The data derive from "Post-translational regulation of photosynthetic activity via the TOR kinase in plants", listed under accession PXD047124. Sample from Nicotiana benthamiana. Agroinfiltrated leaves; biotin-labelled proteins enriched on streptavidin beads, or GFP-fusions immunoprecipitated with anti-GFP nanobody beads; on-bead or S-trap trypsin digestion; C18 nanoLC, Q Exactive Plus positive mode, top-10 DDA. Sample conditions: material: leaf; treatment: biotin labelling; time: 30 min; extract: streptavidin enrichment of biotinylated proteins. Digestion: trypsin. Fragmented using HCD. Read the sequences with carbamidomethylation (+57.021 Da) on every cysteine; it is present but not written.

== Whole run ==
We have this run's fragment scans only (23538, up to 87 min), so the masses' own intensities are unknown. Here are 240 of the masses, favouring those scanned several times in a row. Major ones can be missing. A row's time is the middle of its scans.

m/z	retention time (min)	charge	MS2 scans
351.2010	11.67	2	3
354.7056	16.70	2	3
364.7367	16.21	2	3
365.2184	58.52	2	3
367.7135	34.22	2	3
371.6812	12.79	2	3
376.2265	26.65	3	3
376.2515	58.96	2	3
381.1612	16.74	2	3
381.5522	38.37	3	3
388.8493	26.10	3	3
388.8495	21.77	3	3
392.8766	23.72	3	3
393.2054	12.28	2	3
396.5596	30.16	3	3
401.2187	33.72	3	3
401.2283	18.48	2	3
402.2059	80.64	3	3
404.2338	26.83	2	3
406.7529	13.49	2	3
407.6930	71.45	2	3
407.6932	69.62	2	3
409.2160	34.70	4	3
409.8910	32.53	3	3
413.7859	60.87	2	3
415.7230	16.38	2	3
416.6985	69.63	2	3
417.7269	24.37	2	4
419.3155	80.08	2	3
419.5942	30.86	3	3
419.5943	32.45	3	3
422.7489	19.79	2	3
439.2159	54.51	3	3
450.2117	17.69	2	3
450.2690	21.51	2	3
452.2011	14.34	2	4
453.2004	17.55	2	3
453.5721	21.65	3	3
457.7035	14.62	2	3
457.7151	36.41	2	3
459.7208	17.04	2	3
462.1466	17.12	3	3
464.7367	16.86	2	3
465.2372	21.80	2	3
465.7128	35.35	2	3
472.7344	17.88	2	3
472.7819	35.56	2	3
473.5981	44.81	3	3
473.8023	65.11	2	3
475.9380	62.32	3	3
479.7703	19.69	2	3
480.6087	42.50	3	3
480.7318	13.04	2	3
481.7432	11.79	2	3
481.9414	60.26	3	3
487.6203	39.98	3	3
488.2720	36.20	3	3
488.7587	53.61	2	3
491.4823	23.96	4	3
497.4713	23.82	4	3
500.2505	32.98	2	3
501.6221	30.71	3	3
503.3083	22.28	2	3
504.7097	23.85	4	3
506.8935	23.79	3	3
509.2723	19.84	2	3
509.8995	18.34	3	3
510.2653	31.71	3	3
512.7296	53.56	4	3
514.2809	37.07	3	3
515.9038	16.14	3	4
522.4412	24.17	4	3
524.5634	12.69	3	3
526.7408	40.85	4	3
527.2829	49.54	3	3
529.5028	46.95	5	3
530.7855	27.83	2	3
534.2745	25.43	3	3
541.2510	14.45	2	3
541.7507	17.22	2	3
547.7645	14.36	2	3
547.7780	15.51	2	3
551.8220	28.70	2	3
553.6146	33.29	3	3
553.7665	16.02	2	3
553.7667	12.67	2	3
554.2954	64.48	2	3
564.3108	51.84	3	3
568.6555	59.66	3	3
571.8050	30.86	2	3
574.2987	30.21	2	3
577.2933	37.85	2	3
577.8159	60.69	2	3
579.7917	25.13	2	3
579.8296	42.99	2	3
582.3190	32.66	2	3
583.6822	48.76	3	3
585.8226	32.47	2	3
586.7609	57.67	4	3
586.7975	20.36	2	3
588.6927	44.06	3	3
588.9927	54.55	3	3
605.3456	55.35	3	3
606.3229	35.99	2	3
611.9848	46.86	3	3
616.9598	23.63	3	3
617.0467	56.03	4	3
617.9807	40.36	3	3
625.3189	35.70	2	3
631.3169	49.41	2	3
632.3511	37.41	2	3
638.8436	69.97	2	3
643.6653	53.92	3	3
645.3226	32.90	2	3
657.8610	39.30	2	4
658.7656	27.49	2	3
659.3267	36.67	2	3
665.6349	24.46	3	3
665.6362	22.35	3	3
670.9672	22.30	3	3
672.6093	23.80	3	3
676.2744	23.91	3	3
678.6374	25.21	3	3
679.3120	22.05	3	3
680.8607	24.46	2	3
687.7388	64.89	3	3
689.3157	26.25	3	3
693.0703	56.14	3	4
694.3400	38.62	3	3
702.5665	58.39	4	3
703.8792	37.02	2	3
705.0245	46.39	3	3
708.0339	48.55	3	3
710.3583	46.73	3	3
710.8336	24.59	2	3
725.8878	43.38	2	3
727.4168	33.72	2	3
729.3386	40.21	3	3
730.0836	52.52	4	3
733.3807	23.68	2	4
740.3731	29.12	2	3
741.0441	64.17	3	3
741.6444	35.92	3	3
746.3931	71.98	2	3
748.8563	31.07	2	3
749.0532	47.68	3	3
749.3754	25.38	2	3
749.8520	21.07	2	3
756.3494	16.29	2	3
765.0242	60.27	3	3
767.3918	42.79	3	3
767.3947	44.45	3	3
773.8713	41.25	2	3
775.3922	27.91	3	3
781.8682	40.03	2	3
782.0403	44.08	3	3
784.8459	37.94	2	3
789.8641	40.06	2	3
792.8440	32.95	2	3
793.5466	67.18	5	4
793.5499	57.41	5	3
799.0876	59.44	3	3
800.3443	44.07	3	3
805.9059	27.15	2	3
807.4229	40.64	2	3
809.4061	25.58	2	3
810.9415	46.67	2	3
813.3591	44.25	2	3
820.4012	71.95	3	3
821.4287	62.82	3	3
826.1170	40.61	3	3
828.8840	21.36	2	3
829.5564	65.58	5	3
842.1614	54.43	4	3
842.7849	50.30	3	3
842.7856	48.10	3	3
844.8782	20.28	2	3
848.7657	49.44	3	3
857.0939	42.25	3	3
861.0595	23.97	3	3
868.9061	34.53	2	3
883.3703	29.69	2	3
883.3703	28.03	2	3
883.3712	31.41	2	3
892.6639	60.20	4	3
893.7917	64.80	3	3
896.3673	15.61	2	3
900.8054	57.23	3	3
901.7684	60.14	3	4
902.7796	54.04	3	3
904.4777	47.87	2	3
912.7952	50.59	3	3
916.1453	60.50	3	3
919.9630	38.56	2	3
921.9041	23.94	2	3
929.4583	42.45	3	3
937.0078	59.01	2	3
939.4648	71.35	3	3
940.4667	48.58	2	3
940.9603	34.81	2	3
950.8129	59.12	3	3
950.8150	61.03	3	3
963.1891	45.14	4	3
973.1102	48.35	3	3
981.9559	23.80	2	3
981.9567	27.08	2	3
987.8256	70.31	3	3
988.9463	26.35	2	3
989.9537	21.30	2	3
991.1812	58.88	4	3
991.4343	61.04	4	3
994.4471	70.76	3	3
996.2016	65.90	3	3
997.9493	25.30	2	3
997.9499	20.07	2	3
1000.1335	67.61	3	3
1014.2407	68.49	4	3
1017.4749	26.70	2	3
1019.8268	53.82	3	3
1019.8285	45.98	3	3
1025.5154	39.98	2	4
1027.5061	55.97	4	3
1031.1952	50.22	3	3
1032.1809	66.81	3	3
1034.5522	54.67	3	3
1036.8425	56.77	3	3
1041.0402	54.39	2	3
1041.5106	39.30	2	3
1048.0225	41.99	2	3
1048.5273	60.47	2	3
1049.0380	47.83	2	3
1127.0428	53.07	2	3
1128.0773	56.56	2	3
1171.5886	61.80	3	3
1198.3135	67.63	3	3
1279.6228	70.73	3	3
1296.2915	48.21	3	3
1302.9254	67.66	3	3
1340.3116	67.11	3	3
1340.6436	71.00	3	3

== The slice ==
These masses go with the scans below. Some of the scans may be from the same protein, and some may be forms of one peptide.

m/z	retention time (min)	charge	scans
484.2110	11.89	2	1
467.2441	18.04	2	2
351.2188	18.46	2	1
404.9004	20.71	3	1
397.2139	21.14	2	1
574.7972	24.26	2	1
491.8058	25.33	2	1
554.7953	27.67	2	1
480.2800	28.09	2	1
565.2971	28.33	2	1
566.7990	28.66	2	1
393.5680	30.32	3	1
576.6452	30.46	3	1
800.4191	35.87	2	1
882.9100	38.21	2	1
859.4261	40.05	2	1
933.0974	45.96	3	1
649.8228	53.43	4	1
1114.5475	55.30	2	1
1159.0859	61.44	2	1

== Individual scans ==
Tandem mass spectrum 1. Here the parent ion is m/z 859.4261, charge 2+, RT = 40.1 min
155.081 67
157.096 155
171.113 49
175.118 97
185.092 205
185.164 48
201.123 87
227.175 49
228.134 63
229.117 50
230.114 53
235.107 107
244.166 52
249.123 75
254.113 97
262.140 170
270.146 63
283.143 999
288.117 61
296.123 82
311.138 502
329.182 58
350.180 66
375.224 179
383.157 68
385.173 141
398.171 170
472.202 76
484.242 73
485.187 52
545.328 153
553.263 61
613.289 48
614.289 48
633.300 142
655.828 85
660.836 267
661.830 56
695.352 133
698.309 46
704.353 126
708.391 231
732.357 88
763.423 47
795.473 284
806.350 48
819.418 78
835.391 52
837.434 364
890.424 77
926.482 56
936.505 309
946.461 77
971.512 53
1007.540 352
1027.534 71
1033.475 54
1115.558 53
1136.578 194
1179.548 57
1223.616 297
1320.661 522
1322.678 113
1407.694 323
Peptide call: YFSPSEAVEYGIIDK
ID confidence: 90%
From: ATP-dependent Clp protease proteolytic subunit (LOC104247529, A0A1U7YCM1, Nicotiana sylvestris)
Marked peaks:
internal SP-CO	157.096
internal AV	171.113
internal SP	185.092
internal VE-CO	201.123
internal II	227.175
internal VE	229.117
internal FS	235.107
y2	262.140
a2	283.143
internal SEA	288.117
b2	311.138
y3	375.224
internal PSEA	385.173
b3	398.171
internal PSEAV	484.242
y5	545.328
y12++	660.836
y13-H2O++	695.352
y13++	704.353
y6	708.391
y7-H2O	819.418
y7	837.434
y8	936.505
y9	1007.540
y10	1136.578
y11	1223.616
y12	1320.661
y13	1407.694

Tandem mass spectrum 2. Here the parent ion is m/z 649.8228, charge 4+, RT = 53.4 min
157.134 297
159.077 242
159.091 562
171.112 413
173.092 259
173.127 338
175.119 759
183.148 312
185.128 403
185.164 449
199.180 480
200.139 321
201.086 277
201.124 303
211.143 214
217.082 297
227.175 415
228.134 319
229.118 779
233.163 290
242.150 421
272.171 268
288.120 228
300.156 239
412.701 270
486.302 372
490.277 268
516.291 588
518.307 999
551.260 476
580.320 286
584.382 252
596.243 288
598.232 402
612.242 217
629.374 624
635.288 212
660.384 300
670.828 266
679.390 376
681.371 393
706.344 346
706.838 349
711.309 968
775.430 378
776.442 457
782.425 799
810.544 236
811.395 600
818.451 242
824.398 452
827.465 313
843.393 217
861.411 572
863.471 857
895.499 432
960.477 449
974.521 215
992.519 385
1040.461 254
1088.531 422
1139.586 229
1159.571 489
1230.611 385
Peptide call: VHDDMLLAASEALAAQVTEEHFAK
ID confidence: 90%
From: Malic enzyme (LOC104228983, A0A1U7WMN8, Nicotiana sylvestris)
Marked peaks:
y2-H2O	200.139
y2-NH3	201.124
b7++	412.701
b5	598.232
b6	711.309
b7	824.398
y7-H2O	843.393
y7	861.411
y8	960.477
y9	1088.531
y10	1159.571
y11	1230.611

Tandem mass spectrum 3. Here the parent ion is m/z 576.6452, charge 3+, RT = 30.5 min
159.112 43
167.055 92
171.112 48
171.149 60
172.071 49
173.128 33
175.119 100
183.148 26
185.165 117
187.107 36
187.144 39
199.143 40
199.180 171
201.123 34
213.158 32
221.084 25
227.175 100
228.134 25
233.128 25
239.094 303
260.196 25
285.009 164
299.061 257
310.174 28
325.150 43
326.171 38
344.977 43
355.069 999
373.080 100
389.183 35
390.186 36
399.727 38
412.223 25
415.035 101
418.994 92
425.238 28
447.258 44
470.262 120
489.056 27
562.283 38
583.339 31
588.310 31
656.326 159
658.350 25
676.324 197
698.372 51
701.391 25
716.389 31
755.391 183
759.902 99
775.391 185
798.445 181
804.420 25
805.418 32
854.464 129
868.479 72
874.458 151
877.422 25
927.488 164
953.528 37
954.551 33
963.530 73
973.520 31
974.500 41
Peptide call: KDSPLDVVVVNDSGGVK
ID confidence: 90%
From: Glyceraldehyde-3-phosphate dehydrogenase B, chloroplastic (GAPB, P09044, Nicotiana tabacum)
Marked peaks:
internal PLD	326.171
internal PLDV	425.238
y5	447.258
y6	562.283
b6	656.326
y7	676.324
b7	755.391
y8	775.391
b8	854.464
y9	874.458
b9	953.528
y10	973.520

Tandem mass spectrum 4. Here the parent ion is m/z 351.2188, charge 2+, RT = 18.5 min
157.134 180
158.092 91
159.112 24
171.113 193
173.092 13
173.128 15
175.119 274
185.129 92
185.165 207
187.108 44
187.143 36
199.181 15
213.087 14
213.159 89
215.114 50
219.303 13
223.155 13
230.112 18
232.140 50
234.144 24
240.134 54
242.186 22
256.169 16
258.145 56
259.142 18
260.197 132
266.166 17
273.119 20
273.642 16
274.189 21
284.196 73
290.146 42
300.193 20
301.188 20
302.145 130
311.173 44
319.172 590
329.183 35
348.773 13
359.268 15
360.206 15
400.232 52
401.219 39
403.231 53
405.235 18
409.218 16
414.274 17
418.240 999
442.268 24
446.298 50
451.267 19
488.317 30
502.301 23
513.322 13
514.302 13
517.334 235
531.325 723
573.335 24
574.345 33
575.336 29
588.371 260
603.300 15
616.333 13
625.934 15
Peptide call: GLIVSGR
ID confidence: 85%
From: Malic enzyme (LOC104228983, A0A1U7WMN8, Nicotiana sylvestris)
Marked peaks:
y1-NH3	158.092
internal VS-CO	159.112
b2	171.113
y1	175.119
internal IV-CO	185.165
internal VS	187.108
internal IV	213.159
y2-NH3	215.114
y2	232.140
y5++	266.166
b3	284.196
internal IVS	300.193
y3-NH3	302.145
y3	319.172
y4-H2O	400.232
y4	418.240
y5-NH3	514.302
y5	531.325
Further peaks fit a co-eluting peptide: LAASVLK, charge 2, m/z 351.23; its peaks: b2 185.129, y2 260.197, b5 442.268, y4 446.298, y5 517.334, y6 588.371

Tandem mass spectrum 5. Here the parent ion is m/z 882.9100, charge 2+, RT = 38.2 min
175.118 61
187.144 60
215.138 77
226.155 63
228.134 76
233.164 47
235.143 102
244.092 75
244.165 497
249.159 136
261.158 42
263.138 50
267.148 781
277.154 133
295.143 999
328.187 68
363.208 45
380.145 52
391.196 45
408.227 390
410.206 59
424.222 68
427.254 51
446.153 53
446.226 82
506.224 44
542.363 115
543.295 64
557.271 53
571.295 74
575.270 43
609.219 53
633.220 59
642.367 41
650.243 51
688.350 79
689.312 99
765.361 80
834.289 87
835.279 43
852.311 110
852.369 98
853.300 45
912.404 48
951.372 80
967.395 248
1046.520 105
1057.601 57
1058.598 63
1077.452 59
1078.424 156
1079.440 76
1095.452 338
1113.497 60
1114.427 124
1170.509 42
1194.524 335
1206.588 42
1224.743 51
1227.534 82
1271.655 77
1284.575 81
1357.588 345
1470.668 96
Peptide call: FFIYVQDYNESDPK
ID confidence: 99%
From: Guanosine nucleotide diphosphate dissociation inhibitor (LOC104210726, A0A1U7UZ28, Nicotiana sylvestris)
Marked peaks:
y2-H2O	226.155
internal VQ	228.134
internal FI-CO	233.164
internal YV-CO	235.143
internal QD	244.092
y2	244.165
internal IY-CO	249.159
internal FI	261.158
internal YV	263.138
a2	267.148
internal IY	277.154
b2	295.143
internal YVQ	391.196
b3	408.227
internal FIY	424.222
internal NESD	446.153
y4	446.226
internal YVQD	506.224
a4	543.295
b4	571.295
y5	575.270
y6	689.312
y7	852.369
y8	967.395
y9-H2O	1077.452
y9-NH3	1078.424
y9	1095.452
y10	1194.524
y11	1357.588
y12	1470.668

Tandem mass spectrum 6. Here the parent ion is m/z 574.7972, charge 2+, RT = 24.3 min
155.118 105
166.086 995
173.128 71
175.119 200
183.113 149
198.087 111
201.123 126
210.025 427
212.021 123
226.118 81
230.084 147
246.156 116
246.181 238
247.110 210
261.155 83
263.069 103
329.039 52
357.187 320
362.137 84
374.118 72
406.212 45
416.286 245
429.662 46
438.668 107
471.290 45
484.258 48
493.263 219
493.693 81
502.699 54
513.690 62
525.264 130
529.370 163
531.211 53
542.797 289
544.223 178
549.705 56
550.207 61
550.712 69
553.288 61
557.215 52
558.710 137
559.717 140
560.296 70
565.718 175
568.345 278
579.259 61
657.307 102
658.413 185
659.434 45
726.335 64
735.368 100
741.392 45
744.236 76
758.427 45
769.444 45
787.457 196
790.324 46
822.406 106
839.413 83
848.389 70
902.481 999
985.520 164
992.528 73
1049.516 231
Peptide call: VM[+15.9949]DEELGIVK
ID confidence: 99%
From: Glyceraldehyde-3-phosphate dehydrogenase B, chloroplastic (GAPB, P09044, Nicotiana tabacum)
Marked peaks:
b2-CH4SO	183.113
y2	246.181
b2	247.110
b3	362.137
internal DEE	374.118
y4	416.286
y9-CH4SO++	493.263
y9++	525.264
y5	529.370
precursor-CH4SO++	542.797
y6	658.413
b7-CH4SO	726.335
y7-H2O	769.444
y7	787.457
b7	790.324
b8-CH4SO	839.413
y8	902.481
y9-CH4SO	985.520
y9	1049.516

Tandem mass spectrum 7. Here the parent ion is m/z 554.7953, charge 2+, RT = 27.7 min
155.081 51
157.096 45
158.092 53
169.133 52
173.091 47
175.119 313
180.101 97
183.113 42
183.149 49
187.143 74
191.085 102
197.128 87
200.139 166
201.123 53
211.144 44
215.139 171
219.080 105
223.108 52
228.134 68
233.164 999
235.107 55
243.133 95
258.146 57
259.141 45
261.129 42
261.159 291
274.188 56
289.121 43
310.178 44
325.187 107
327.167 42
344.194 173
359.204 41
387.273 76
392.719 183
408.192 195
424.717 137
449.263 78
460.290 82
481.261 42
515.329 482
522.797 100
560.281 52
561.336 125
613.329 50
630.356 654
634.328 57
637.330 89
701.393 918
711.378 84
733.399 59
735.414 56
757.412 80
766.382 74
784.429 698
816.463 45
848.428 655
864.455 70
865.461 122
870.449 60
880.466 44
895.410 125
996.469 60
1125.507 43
Peptide call: FIM[+15.9949]AN[+0.9840]GALVR
ID confidence: 99%
From: Guanosine nucleotide diphosphate dissociation inhibitor (LOC104210726, A0A1U7UZ28, Nicotiana sylvestris)
Marked peaks:
y1-NH3	158.092
y1	175.119
internal M[+15.9949]A-CO	191.085
internal M[+15.9949]A	219.080
a2	233.164
b2	261.159
y2	274.188
b3-CH4SO	344.194
y3	387.273
y8-CH4SO++	392.719
b3	408.192
y8++	424.717
y9-CH4SO++	449.263
y9++	481.261
y5	515.329
precursor-CH4SO++	522.797
y6-NH3	613.329
y6	630.356
y7	701.393
y8-CH4SO	784.429
y8	848.428

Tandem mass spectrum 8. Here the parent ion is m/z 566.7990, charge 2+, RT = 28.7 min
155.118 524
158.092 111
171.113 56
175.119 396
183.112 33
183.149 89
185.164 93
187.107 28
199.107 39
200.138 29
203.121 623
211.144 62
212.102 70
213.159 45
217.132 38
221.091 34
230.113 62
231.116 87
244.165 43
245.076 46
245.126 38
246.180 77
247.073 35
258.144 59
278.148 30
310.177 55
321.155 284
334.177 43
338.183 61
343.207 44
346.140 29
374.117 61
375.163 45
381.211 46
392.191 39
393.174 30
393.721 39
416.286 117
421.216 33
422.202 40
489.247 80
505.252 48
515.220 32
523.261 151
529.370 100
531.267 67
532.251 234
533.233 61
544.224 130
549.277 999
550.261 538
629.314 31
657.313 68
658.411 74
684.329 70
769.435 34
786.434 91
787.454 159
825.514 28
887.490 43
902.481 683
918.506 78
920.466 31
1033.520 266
Against scan 6, this peptide measures about 16.00 Da lighter. Shared peaks include scan 6's y2, y4, y5, y6, y7 and y8. Moved by the same mass: scan 6's b2 to 231.116, b3 to 346.140, y9 to 1033.520.
Peptide call: VMDEELGIVK
ID confidence: 99%
From: Glyceraldehyde-3-phosphate dehydrogenase B, chloroplastic (GAPB, P09044, Nicotiana tabacum)
Marked peaks:
a2	203.121
b2	231.116
y2	246.180
b3	346.140
internal DEE	374.117
y4	416.286
y5	529.370
y6	658.411
y7	787.454
y8	902.481
y9	1033.520

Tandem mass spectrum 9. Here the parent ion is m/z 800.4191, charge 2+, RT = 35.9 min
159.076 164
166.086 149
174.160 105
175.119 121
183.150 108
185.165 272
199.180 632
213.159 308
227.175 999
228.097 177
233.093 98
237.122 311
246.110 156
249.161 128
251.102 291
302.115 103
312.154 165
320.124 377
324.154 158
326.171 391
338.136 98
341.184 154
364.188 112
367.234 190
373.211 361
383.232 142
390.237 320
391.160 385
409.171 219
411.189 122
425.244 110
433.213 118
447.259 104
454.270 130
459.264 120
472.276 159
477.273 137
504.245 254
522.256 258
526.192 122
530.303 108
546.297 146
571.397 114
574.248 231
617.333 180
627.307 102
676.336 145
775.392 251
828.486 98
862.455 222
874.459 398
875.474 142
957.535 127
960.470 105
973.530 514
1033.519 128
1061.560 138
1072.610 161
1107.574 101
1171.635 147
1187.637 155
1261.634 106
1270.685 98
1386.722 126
Against scan 3, this peptide measures about 128.09 Da lighter. Recurring here: scan 3's y5, y7, y8, y9 and y10. Shifted by that mass: scan 3's b7 to 627.307 (b6 here).
Peptide call: DSPLDVVVVNDSGGVK
ID confidence: 90%
From: Glyceraldehyde-3-phosphate dehydrogenase B, chloroplastic (GAPB, P09044, Nicotiana tabacum)
Marked peaks:
y5	447.259
b6	627.307
y7	676.336
y8	775.392
y9	874.459
y10	973.530
y11	1072.610
y12	1187.637

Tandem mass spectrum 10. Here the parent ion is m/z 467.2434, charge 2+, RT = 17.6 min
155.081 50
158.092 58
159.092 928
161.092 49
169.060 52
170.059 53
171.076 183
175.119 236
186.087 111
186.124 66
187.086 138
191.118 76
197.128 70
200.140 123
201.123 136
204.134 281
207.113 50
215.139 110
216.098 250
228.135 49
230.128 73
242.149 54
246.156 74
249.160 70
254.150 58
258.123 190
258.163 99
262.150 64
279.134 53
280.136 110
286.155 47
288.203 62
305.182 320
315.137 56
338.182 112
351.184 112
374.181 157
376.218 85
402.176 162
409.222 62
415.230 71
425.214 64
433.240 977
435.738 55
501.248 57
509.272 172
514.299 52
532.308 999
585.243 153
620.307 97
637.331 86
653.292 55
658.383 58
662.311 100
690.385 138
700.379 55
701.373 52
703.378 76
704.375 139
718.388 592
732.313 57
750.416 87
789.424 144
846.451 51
Peptide call: SGAWVGATGK
ID confidence: 99%
From: Glucose-6-phosphate isomerase (LOC104225311, A0A1U7W9S1, Nicotiana sylvestris)
Marked peaks:
imm. W	159.092
y2-H2O	186.124
y2	204.134
b3	216.098
internal VGA	228.135
internal AW-CO	230.128
internal AW	258.123
internal WV	286.155
y3	305.182
y7-NH3++	351.184
a4	374.181
y4	376.218
b4	402.176
y5-H2O	415.230
y5	433.240
b5	501.248
y6-H2O	514.299
y6	532.308
y7-H2O	700.379
y7	718.388
y8	789.424
y9	846.451

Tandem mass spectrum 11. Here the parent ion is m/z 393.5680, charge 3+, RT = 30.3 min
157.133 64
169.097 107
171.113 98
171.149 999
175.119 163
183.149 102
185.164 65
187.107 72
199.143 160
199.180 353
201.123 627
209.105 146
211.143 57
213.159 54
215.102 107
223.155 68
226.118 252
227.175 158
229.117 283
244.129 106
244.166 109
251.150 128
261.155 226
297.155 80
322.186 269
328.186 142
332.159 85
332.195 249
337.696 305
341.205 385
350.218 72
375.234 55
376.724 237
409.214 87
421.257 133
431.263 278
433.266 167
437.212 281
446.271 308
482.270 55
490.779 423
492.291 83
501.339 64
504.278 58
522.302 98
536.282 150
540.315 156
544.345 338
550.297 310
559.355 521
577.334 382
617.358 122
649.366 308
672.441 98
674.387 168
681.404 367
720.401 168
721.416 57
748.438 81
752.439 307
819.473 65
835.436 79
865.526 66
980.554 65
Peptide call: VVDLAHLVANK
ID confidence: 99%
From: a variant or close relative of Glyceraldehyde-3-phosphate dehydrogenase B, chloroplastic (GAPB, P09044, Nicotiana tabacum)
Marked peaks:
a2	171.149
b2	199.143
y2-NH3	244.129
y2	261.155
internal LAH	322.186
internal VDL	328.186
y3	332.195
y6++	341.205
internal HLV	350.218
y7++	376.724
internal AHLV	421.257
y4	431.263
y8++	433.266
internal DLAH	437.212
y9-NH3++	482.270
y9++	490.779
y10++	540.315
y5	544.345
y6	681.404
b7	748.438
y7	752.439
y8	865.526
y9	980.554

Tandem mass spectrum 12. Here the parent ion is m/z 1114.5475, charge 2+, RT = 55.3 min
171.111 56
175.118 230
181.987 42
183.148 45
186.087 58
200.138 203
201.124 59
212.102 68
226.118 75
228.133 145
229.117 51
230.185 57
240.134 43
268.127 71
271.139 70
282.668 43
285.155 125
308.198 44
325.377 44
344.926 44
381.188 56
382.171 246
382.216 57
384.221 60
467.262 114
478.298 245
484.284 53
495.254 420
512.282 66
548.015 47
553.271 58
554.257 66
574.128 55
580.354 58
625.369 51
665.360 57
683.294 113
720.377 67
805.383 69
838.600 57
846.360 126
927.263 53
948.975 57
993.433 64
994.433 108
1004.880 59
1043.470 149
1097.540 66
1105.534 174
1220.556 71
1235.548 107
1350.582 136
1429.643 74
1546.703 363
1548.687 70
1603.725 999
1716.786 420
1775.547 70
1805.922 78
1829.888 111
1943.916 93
Peptide call: QGVNLLGPVDEIFYETYDR
ID confidence: 99%
From: Guanosine nucleotide diphosphate dissociation inhibitor (LOC104210726, A0A1U7UZ28, Nicotiana sylvestris)
Marked peaks:
internal LG	171.111
y1	175.118
b2	186.087
internal NL-CO	200.138
internal NL	228.133
b3-NH3	268.127
internal GVN	271.139
b3	285.155
b4-H2O	381.188
b4-NH3	382.171
internal GVNL	384.221
a5	484.284
b5-NH3	495.254
b5	512.282
y4	554.257
b6	625.369
b7-NH3	665.360
y5	683.294
y6	846.360
y7	993.433
precursor-H2O++	1105.534
y9	1235.548
y10	1350.582
y12	1546.703
y13	1603.725
y14	1716.786
y15	1829.888
y16	1943.916

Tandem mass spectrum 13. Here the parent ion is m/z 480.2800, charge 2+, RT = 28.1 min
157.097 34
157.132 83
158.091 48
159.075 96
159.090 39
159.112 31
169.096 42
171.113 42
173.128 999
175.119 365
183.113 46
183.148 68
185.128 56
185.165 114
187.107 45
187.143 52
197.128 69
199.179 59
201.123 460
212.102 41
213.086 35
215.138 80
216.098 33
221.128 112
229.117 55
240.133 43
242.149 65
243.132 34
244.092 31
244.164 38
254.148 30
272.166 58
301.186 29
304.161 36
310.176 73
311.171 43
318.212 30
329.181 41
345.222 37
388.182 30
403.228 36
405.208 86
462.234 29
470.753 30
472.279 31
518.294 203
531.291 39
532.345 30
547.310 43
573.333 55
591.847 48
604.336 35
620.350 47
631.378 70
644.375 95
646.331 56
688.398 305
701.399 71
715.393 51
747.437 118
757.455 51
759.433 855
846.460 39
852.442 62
Peptide call: SIAGIITER
ID confidence: 99%
From: CBS domain-containing protein CBSX3, mitochondrial (LOC104216574, A0A1U7VF20, Nicotiana sylvestris)
Marked peaks:
internal IA-CO	157.132
y1-NH3	158.091
internal GI	171.113
a2	173.128
y1	175.119
b2-H2O	183.113
internal IA	185.128
internal IT-CO	187.143
internal IT-H2O	197.128
b2	201.123
internal IT	215.138
internal IAG	242.149
a3	244.164
b3-H2O	254.148
a4	301.186
y2	304.161
b4-H2O	311.171
b4	329.181
y3-NH3	388.182
y3	405.208
y4	518.294
y5	631.378
y6	688.398
y7	759.433

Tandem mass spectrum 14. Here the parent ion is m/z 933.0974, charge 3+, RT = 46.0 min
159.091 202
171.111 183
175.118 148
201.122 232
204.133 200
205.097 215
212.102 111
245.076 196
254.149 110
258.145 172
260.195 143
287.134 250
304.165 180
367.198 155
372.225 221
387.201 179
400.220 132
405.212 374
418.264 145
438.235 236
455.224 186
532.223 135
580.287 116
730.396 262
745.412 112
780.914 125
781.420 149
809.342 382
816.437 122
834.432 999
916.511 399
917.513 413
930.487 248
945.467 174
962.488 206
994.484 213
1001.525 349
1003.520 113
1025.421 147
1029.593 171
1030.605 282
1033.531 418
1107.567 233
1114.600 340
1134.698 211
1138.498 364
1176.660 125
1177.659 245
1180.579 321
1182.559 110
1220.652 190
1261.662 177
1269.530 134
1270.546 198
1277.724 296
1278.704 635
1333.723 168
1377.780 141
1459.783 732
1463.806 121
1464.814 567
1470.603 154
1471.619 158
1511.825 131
Peptide call: DEVVSNHDELMSNFFAQPDALAYGK
ID confidence: 99%
From: Glucose-6-phosphate isomerase (LOC104225311, A0A1U7W9S1, Nicotiana sylvestris)
Marked peaks:
y2	204.133
b2	245.076
y3	367.198
internal VVSN	400.220
y4	438.235
b14++	809.342
y8-H2O	816.437
y8	834.432
y9-NH3	945.467
y9	962.488
b9	1025.421
y10	1033.531
b10	1138.498
y11	1180.579
b11	1269.530
b13	1470.603
b13 iso1	1471.619
Further peaks fit a co-eluting peptide: FGVTPTFLANADQLEIK, charge 2, m/z 932.50; its peaks: b2 205.097, y2 260.195, b3 304.165, b4 405.212, y8 930.487, y9 1001.525, y10 1114.600

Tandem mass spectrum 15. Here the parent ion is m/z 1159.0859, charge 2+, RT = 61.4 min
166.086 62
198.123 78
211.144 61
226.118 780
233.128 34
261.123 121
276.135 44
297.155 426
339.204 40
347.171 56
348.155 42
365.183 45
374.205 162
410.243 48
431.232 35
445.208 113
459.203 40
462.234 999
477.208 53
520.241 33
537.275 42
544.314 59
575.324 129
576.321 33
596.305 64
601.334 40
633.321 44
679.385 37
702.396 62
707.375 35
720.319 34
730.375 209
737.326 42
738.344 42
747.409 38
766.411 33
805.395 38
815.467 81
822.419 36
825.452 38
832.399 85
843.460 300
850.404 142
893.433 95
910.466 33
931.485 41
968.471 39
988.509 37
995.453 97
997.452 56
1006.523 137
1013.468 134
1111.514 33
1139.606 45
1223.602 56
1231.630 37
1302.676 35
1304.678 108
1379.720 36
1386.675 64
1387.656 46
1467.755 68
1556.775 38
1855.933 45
Peptide call: FQGGSPYIYPLYGLGELPQAF
ID confidence: 99%
From: Guanosine nucleotide diphosphate dissociation inhibitor (LOC104210726, A0A1U7UZ28, Nicotiana sylvestris)
Marked peaks:
y1	166.086
b2	276.135
internal PQA	297.155
internal LPQ	339.204
y3-H2O	347.171
y3-NH3	348.155
y3	365.183
internal PYI	374.205
internal LPQA	410.243
internal PLYG	431.232
y4-NH3	445.208
b5-H2O	459.203
y4	462.234
b5	477.208
internal PLYGL	544.314
y5	575.324
internal PLYGLG	601.334
b7	737.326
internal PYIYPL	747.409
a8	822.419
b8-H2O	832.399
b8	850.404
y9	931.485
b9-H2O	995.453
b9	1013.468
b11	1223.602
y12	1304.678
b12	1386.675
y13	1467.755
b14	1556.775
b17	1855.933

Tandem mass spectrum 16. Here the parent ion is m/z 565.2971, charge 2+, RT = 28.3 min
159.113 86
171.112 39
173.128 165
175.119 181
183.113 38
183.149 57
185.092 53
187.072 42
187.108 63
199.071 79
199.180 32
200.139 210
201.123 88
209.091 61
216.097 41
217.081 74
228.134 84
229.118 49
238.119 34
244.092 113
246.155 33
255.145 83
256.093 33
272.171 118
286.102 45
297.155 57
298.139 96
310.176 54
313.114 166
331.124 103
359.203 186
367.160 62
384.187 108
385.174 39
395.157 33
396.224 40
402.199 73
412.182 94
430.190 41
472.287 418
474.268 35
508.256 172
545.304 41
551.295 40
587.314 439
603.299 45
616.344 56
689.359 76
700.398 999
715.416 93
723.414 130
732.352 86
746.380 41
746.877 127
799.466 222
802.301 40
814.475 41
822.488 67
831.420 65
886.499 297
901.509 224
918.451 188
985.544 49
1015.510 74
Peptide call: GGESVLDLSPR
ID confidence: 99%
From: Malic enzyme (LOC104228983, A0A1U7WMN8, Nicotiana sylvestris)
Marked peaks:
internal SV-CO	159.113
internal LS-CO	173.128
y1	175.119
internal LS-H2O	183.113
internal SP	185.092
internal GE	187.072
internal SV	187.108
internal ES-H2O	199.071
internal LS	201.123
a3	216.097
internal ES	217.081
internal LD	229.118
b3	244.092
y2-NH3	255.145
y2	272.171
b4-H2O	313.114
b4	331.124
y3	359.203
a5	402.199
b5-H2O	412.182
b5	430.190
y4	472.287
y5	587.314
y6	700.398
y7	799.466
y8	886.499

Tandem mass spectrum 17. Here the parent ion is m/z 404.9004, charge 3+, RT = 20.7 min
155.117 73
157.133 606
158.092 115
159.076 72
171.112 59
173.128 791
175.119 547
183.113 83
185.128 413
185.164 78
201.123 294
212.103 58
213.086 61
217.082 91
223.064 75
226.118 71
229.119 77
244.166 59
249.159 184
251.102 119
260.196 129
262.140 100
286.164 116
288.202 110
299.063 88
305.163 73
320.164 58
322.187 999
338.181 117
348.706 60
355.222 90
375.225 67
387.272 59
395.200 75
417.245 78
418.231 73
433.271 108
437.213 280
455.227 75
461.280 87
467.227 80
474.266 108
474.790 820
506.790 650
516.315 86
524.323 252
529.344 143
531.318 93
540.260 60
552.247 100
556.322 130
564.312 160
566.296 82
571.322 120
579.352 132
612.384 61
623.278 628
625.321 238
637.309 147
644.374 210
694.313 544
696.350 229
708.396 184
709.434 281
Peptide call: TVM[+15.9949]RPPQVLR
ID confidence: 99%
From: Eukaryotic translation initiation factor 2 subunit beta (LOC104244411, A0A1U7YH27, Nicotiana sylvestris)
Marked peaks:
y1-NH3	158.092
a2	173.128
y1	175.119
b2-H2O	183.113
b2	201.123
y2	288.202
a3	320.164
y6++	355.222
y3	387.272
y7++	433.271
y8-CH4SO++	474.790
y8++	506.790
y9-CH4SO++	524.323
y9++	556.322
y5	612.384
y6	709.434

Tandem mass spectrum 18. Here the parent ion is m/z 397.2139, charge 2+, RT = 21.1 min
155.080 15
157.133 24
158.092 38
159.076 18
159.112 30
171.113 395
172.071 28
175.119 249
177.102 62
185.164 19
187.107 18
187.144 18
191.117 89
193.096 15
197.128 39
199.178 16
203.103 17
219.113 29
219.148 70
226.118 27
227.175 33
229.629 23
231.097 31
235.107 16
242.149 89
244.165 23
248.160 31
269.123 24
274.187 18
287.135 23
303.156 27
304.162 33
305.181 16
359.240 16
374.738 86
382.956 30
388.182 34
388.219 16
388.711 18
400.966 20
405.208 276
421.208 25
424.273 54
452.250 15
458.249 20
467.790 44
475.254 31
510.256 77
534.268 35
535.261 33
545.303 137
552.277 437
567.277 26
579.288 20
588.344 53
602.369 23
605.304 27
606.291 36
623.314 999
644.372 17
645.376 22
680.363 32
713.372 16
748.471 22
Peptide call: GLAFTER
ID confidence: 99%
From: Malic enzyme (LOC104228983, A0A1U7WMN8, Nicotiana sylvestris)
Marked peaks:
y1-NH3	158.092
b2	171.113
y1	175.119
internal AF-CO	191.117
internal TE-CO	203.103
internal AF	219.113
internal TE	231.097
b3	242.149
y2-NH3	287.135
y5-H2O++	303.156
y2	304.162
y3-NH3	388.182
y3	405.208
y4-H2O	534.268
y4	552.277
y5-H2O	605.304
y5-NH3	606.291
y5	623.314

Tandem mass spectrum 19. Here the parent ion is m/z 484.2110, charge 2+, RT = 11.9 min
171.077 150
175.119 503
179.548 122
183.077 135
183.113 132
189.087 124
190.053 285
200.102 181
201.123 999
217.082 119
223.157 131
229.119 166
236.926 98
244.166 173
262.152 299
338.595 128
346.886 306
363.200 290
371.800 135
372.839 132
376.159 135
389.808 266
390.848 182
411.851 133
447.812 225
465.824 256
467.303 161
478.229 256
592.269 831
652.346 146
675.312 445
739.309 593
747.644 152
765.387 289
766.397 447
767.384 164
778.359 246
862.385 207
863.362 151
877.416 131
Peptide call: DLM[+15.9949]NDTSR
ID confidence: 99%
From: Glucose-6-phosphate isomerase (LOC104225311, A0A1U7W9S1, Nicotiana sylvestris)
Marked peaks:
internal TS-H2O	171.077
y1	175.119
internal TS	189.087
a2	201.123
internal DT	217.082
b2	229.119
y2	262.152
y3	363.200
b3	376.159
y4	478.229
y5	592.269
y6-CH4SO	675.312
y6	739.309

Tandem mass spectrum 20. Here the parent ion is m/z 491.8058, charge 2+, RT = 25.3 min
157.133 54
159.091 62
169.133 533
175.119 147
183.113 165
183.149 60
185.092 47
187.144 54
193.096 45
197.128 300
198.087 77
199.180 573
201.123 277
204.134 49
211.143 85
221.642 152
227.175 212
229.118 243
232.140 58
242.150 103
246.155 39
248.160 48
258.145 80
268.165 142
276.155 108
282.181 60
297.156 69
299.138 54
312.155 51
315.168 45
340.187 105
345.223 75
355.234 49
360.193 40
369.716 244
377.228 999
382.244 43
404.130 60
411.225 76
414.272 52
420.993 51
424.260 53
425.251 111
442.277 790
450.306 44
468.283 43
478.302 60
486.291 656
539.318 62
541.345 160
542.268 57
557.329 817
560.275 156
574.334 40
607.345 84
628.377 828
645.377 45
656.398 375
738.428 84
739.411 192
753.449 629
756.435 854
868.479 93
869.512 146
Peptide call: ILQSVPLGR
ID confidence: 99%
From: 3-oxoacyl-[acyl-carrier-protein] reductase (LOC104239160, A0A1U7XIY3, Nicotiana sylvestris)
Marked peaks:
y1	175.119
a2	199.180
y4++	221.642
b2	227.175
y2	232.140
internal PLG	268.165
internal QSV-H2O	297.156
internal QSV	315.168
y3	345.223
b3	355.234
y7-H2O++	369.716
y4-NH3	425.251
y4	442.277
y6	628.377
y7-H2O	738.428
y7-NH3	739.411
y7	756.435
y8	869.512
Further peaks fit a co-eluting peptide: IDPVAPLEK, charge 2, m/z 491.28; its peaks: b2 229.118, y2 276.155, y4 486.291, y5 557.329, y6 656.398, y7 753.449, y8 868.479

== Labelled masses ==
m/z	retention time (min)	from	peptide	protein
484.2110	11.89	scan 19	DLM[+15.9949]NDTSR	Glucose-6-phosphate isomerase (A0A1U7W9S1)
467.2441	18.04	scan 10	SGAWVGATGK	Glucose-6-phosphate isomerase (A0A1U7W9S1)
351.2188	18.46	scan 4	GLIVSGR	Malic enzyme (A0A1U7WMN8)
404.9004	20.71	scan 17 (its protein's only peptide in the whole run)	TVM[+15.9949]RPPQVLR	Eukaryotic translation initiation factor 2 subunit beta (A0A1U7YH27) (rests on one peptide)
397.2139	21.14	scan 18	GLAFTER	Malic enzyme (A0A1U7WMN8)
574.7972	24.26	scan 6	VM[+15.9949]DEELGIVK	GAPB
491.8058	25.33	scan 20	ILQSVPLGR	3-oxoacyl-[acyl-carrier-protein] reductase (A0A1U7XIY3)
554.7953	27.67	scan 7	FIM[+15.9949]AN[+0.9840]GALVR	Guanosine nucleotide diphosphate dissociation inhibitor (A0A1U7UZ28)
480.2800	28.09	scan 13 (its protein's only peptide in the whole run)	SIAGIITER	CBS domain-containing protein CBSX3, mitochondrial (A0A1U7VF20) (rests on one peptide)
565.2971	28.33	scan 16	GGESVLDLSPR	Malic enzyme (A0A1U7WMN8)
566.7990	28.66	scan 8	VMDEELGIVK	GAPB
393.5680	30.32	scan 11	VVDLAHLVANK	a variant or close relative of GAPB
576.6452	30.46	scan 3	KDSPLDVVVVNDSGGVK	GAPB
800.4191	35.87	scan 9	DSPLDVVVVNDSGGVK	GAPB
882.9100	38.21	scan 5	FFIYVQDYNESDPK	Guanosine nucleotide diphosphate dissociation inhibitor (A0A1U7UZ28)
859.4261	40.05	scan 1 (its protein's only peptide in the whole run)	YFSPSEAVEYGIIDK	ATP-dependent Clp protease proteolytic subunit (A0A1U7YCM1) (rests on one peptide)
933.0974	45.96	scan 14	DEVVSNHDELMSNFFAQPDALAYGK	Glucose-6-phosphate isomerase (A0A1U7W9S1)
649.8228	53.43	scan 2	VHDDMLLAASEALAAQVTEEHFAK	Malic enzyme (A0A1U7WMN8)
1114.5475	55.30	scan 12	QGVNLLGPVDEIFYETYDR	Guanosine nucleotide diphosphate dissociation inhibitor (A0A1U7UZ28)
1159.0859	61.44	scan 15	FQGGSPYIYPLYGLGELPQAF	Guanosine nucleotide diphosphate dissociation inhibitor (A0A1U7UZ28)

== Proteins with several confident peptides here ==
- Scans 2, 4, 16 and 18: 4 peptides of Malic enzyme (LOC104228983, A0A1U7WMN8, Nicotiana sylvestris). These scans cover residues 10-20, 64-70, 376-382 and 511-534 of its 591 residues.
- Scans 3, 6, 8, 9 and 11: 4 peptides of Glyceraldehyde-3-phosphate dehydrogenase B, chloroplastic (GAPB, P09044, Nicotiana tabacum) or of its close relatives.
- Scans 5, 7, 12 and 15: 4 peptides of Guanosine nucleotide diphosphate dissociation inhibitor (LOC104210726, A0A1U7UZ28, Nicotiana sylvestris). These scans cover residues 79-88, 142-155, 218-238 and 369-387 of its 444 residues.
- Scans 10, 14 and 19: 3 peptides of Glucose-6-phosphate isomerase (LOC104225311, A0A1U7W9S1, Nicotiana sylvestris). These scans cover residues 38-45, 143-152 and 429-453 of its 576 residues.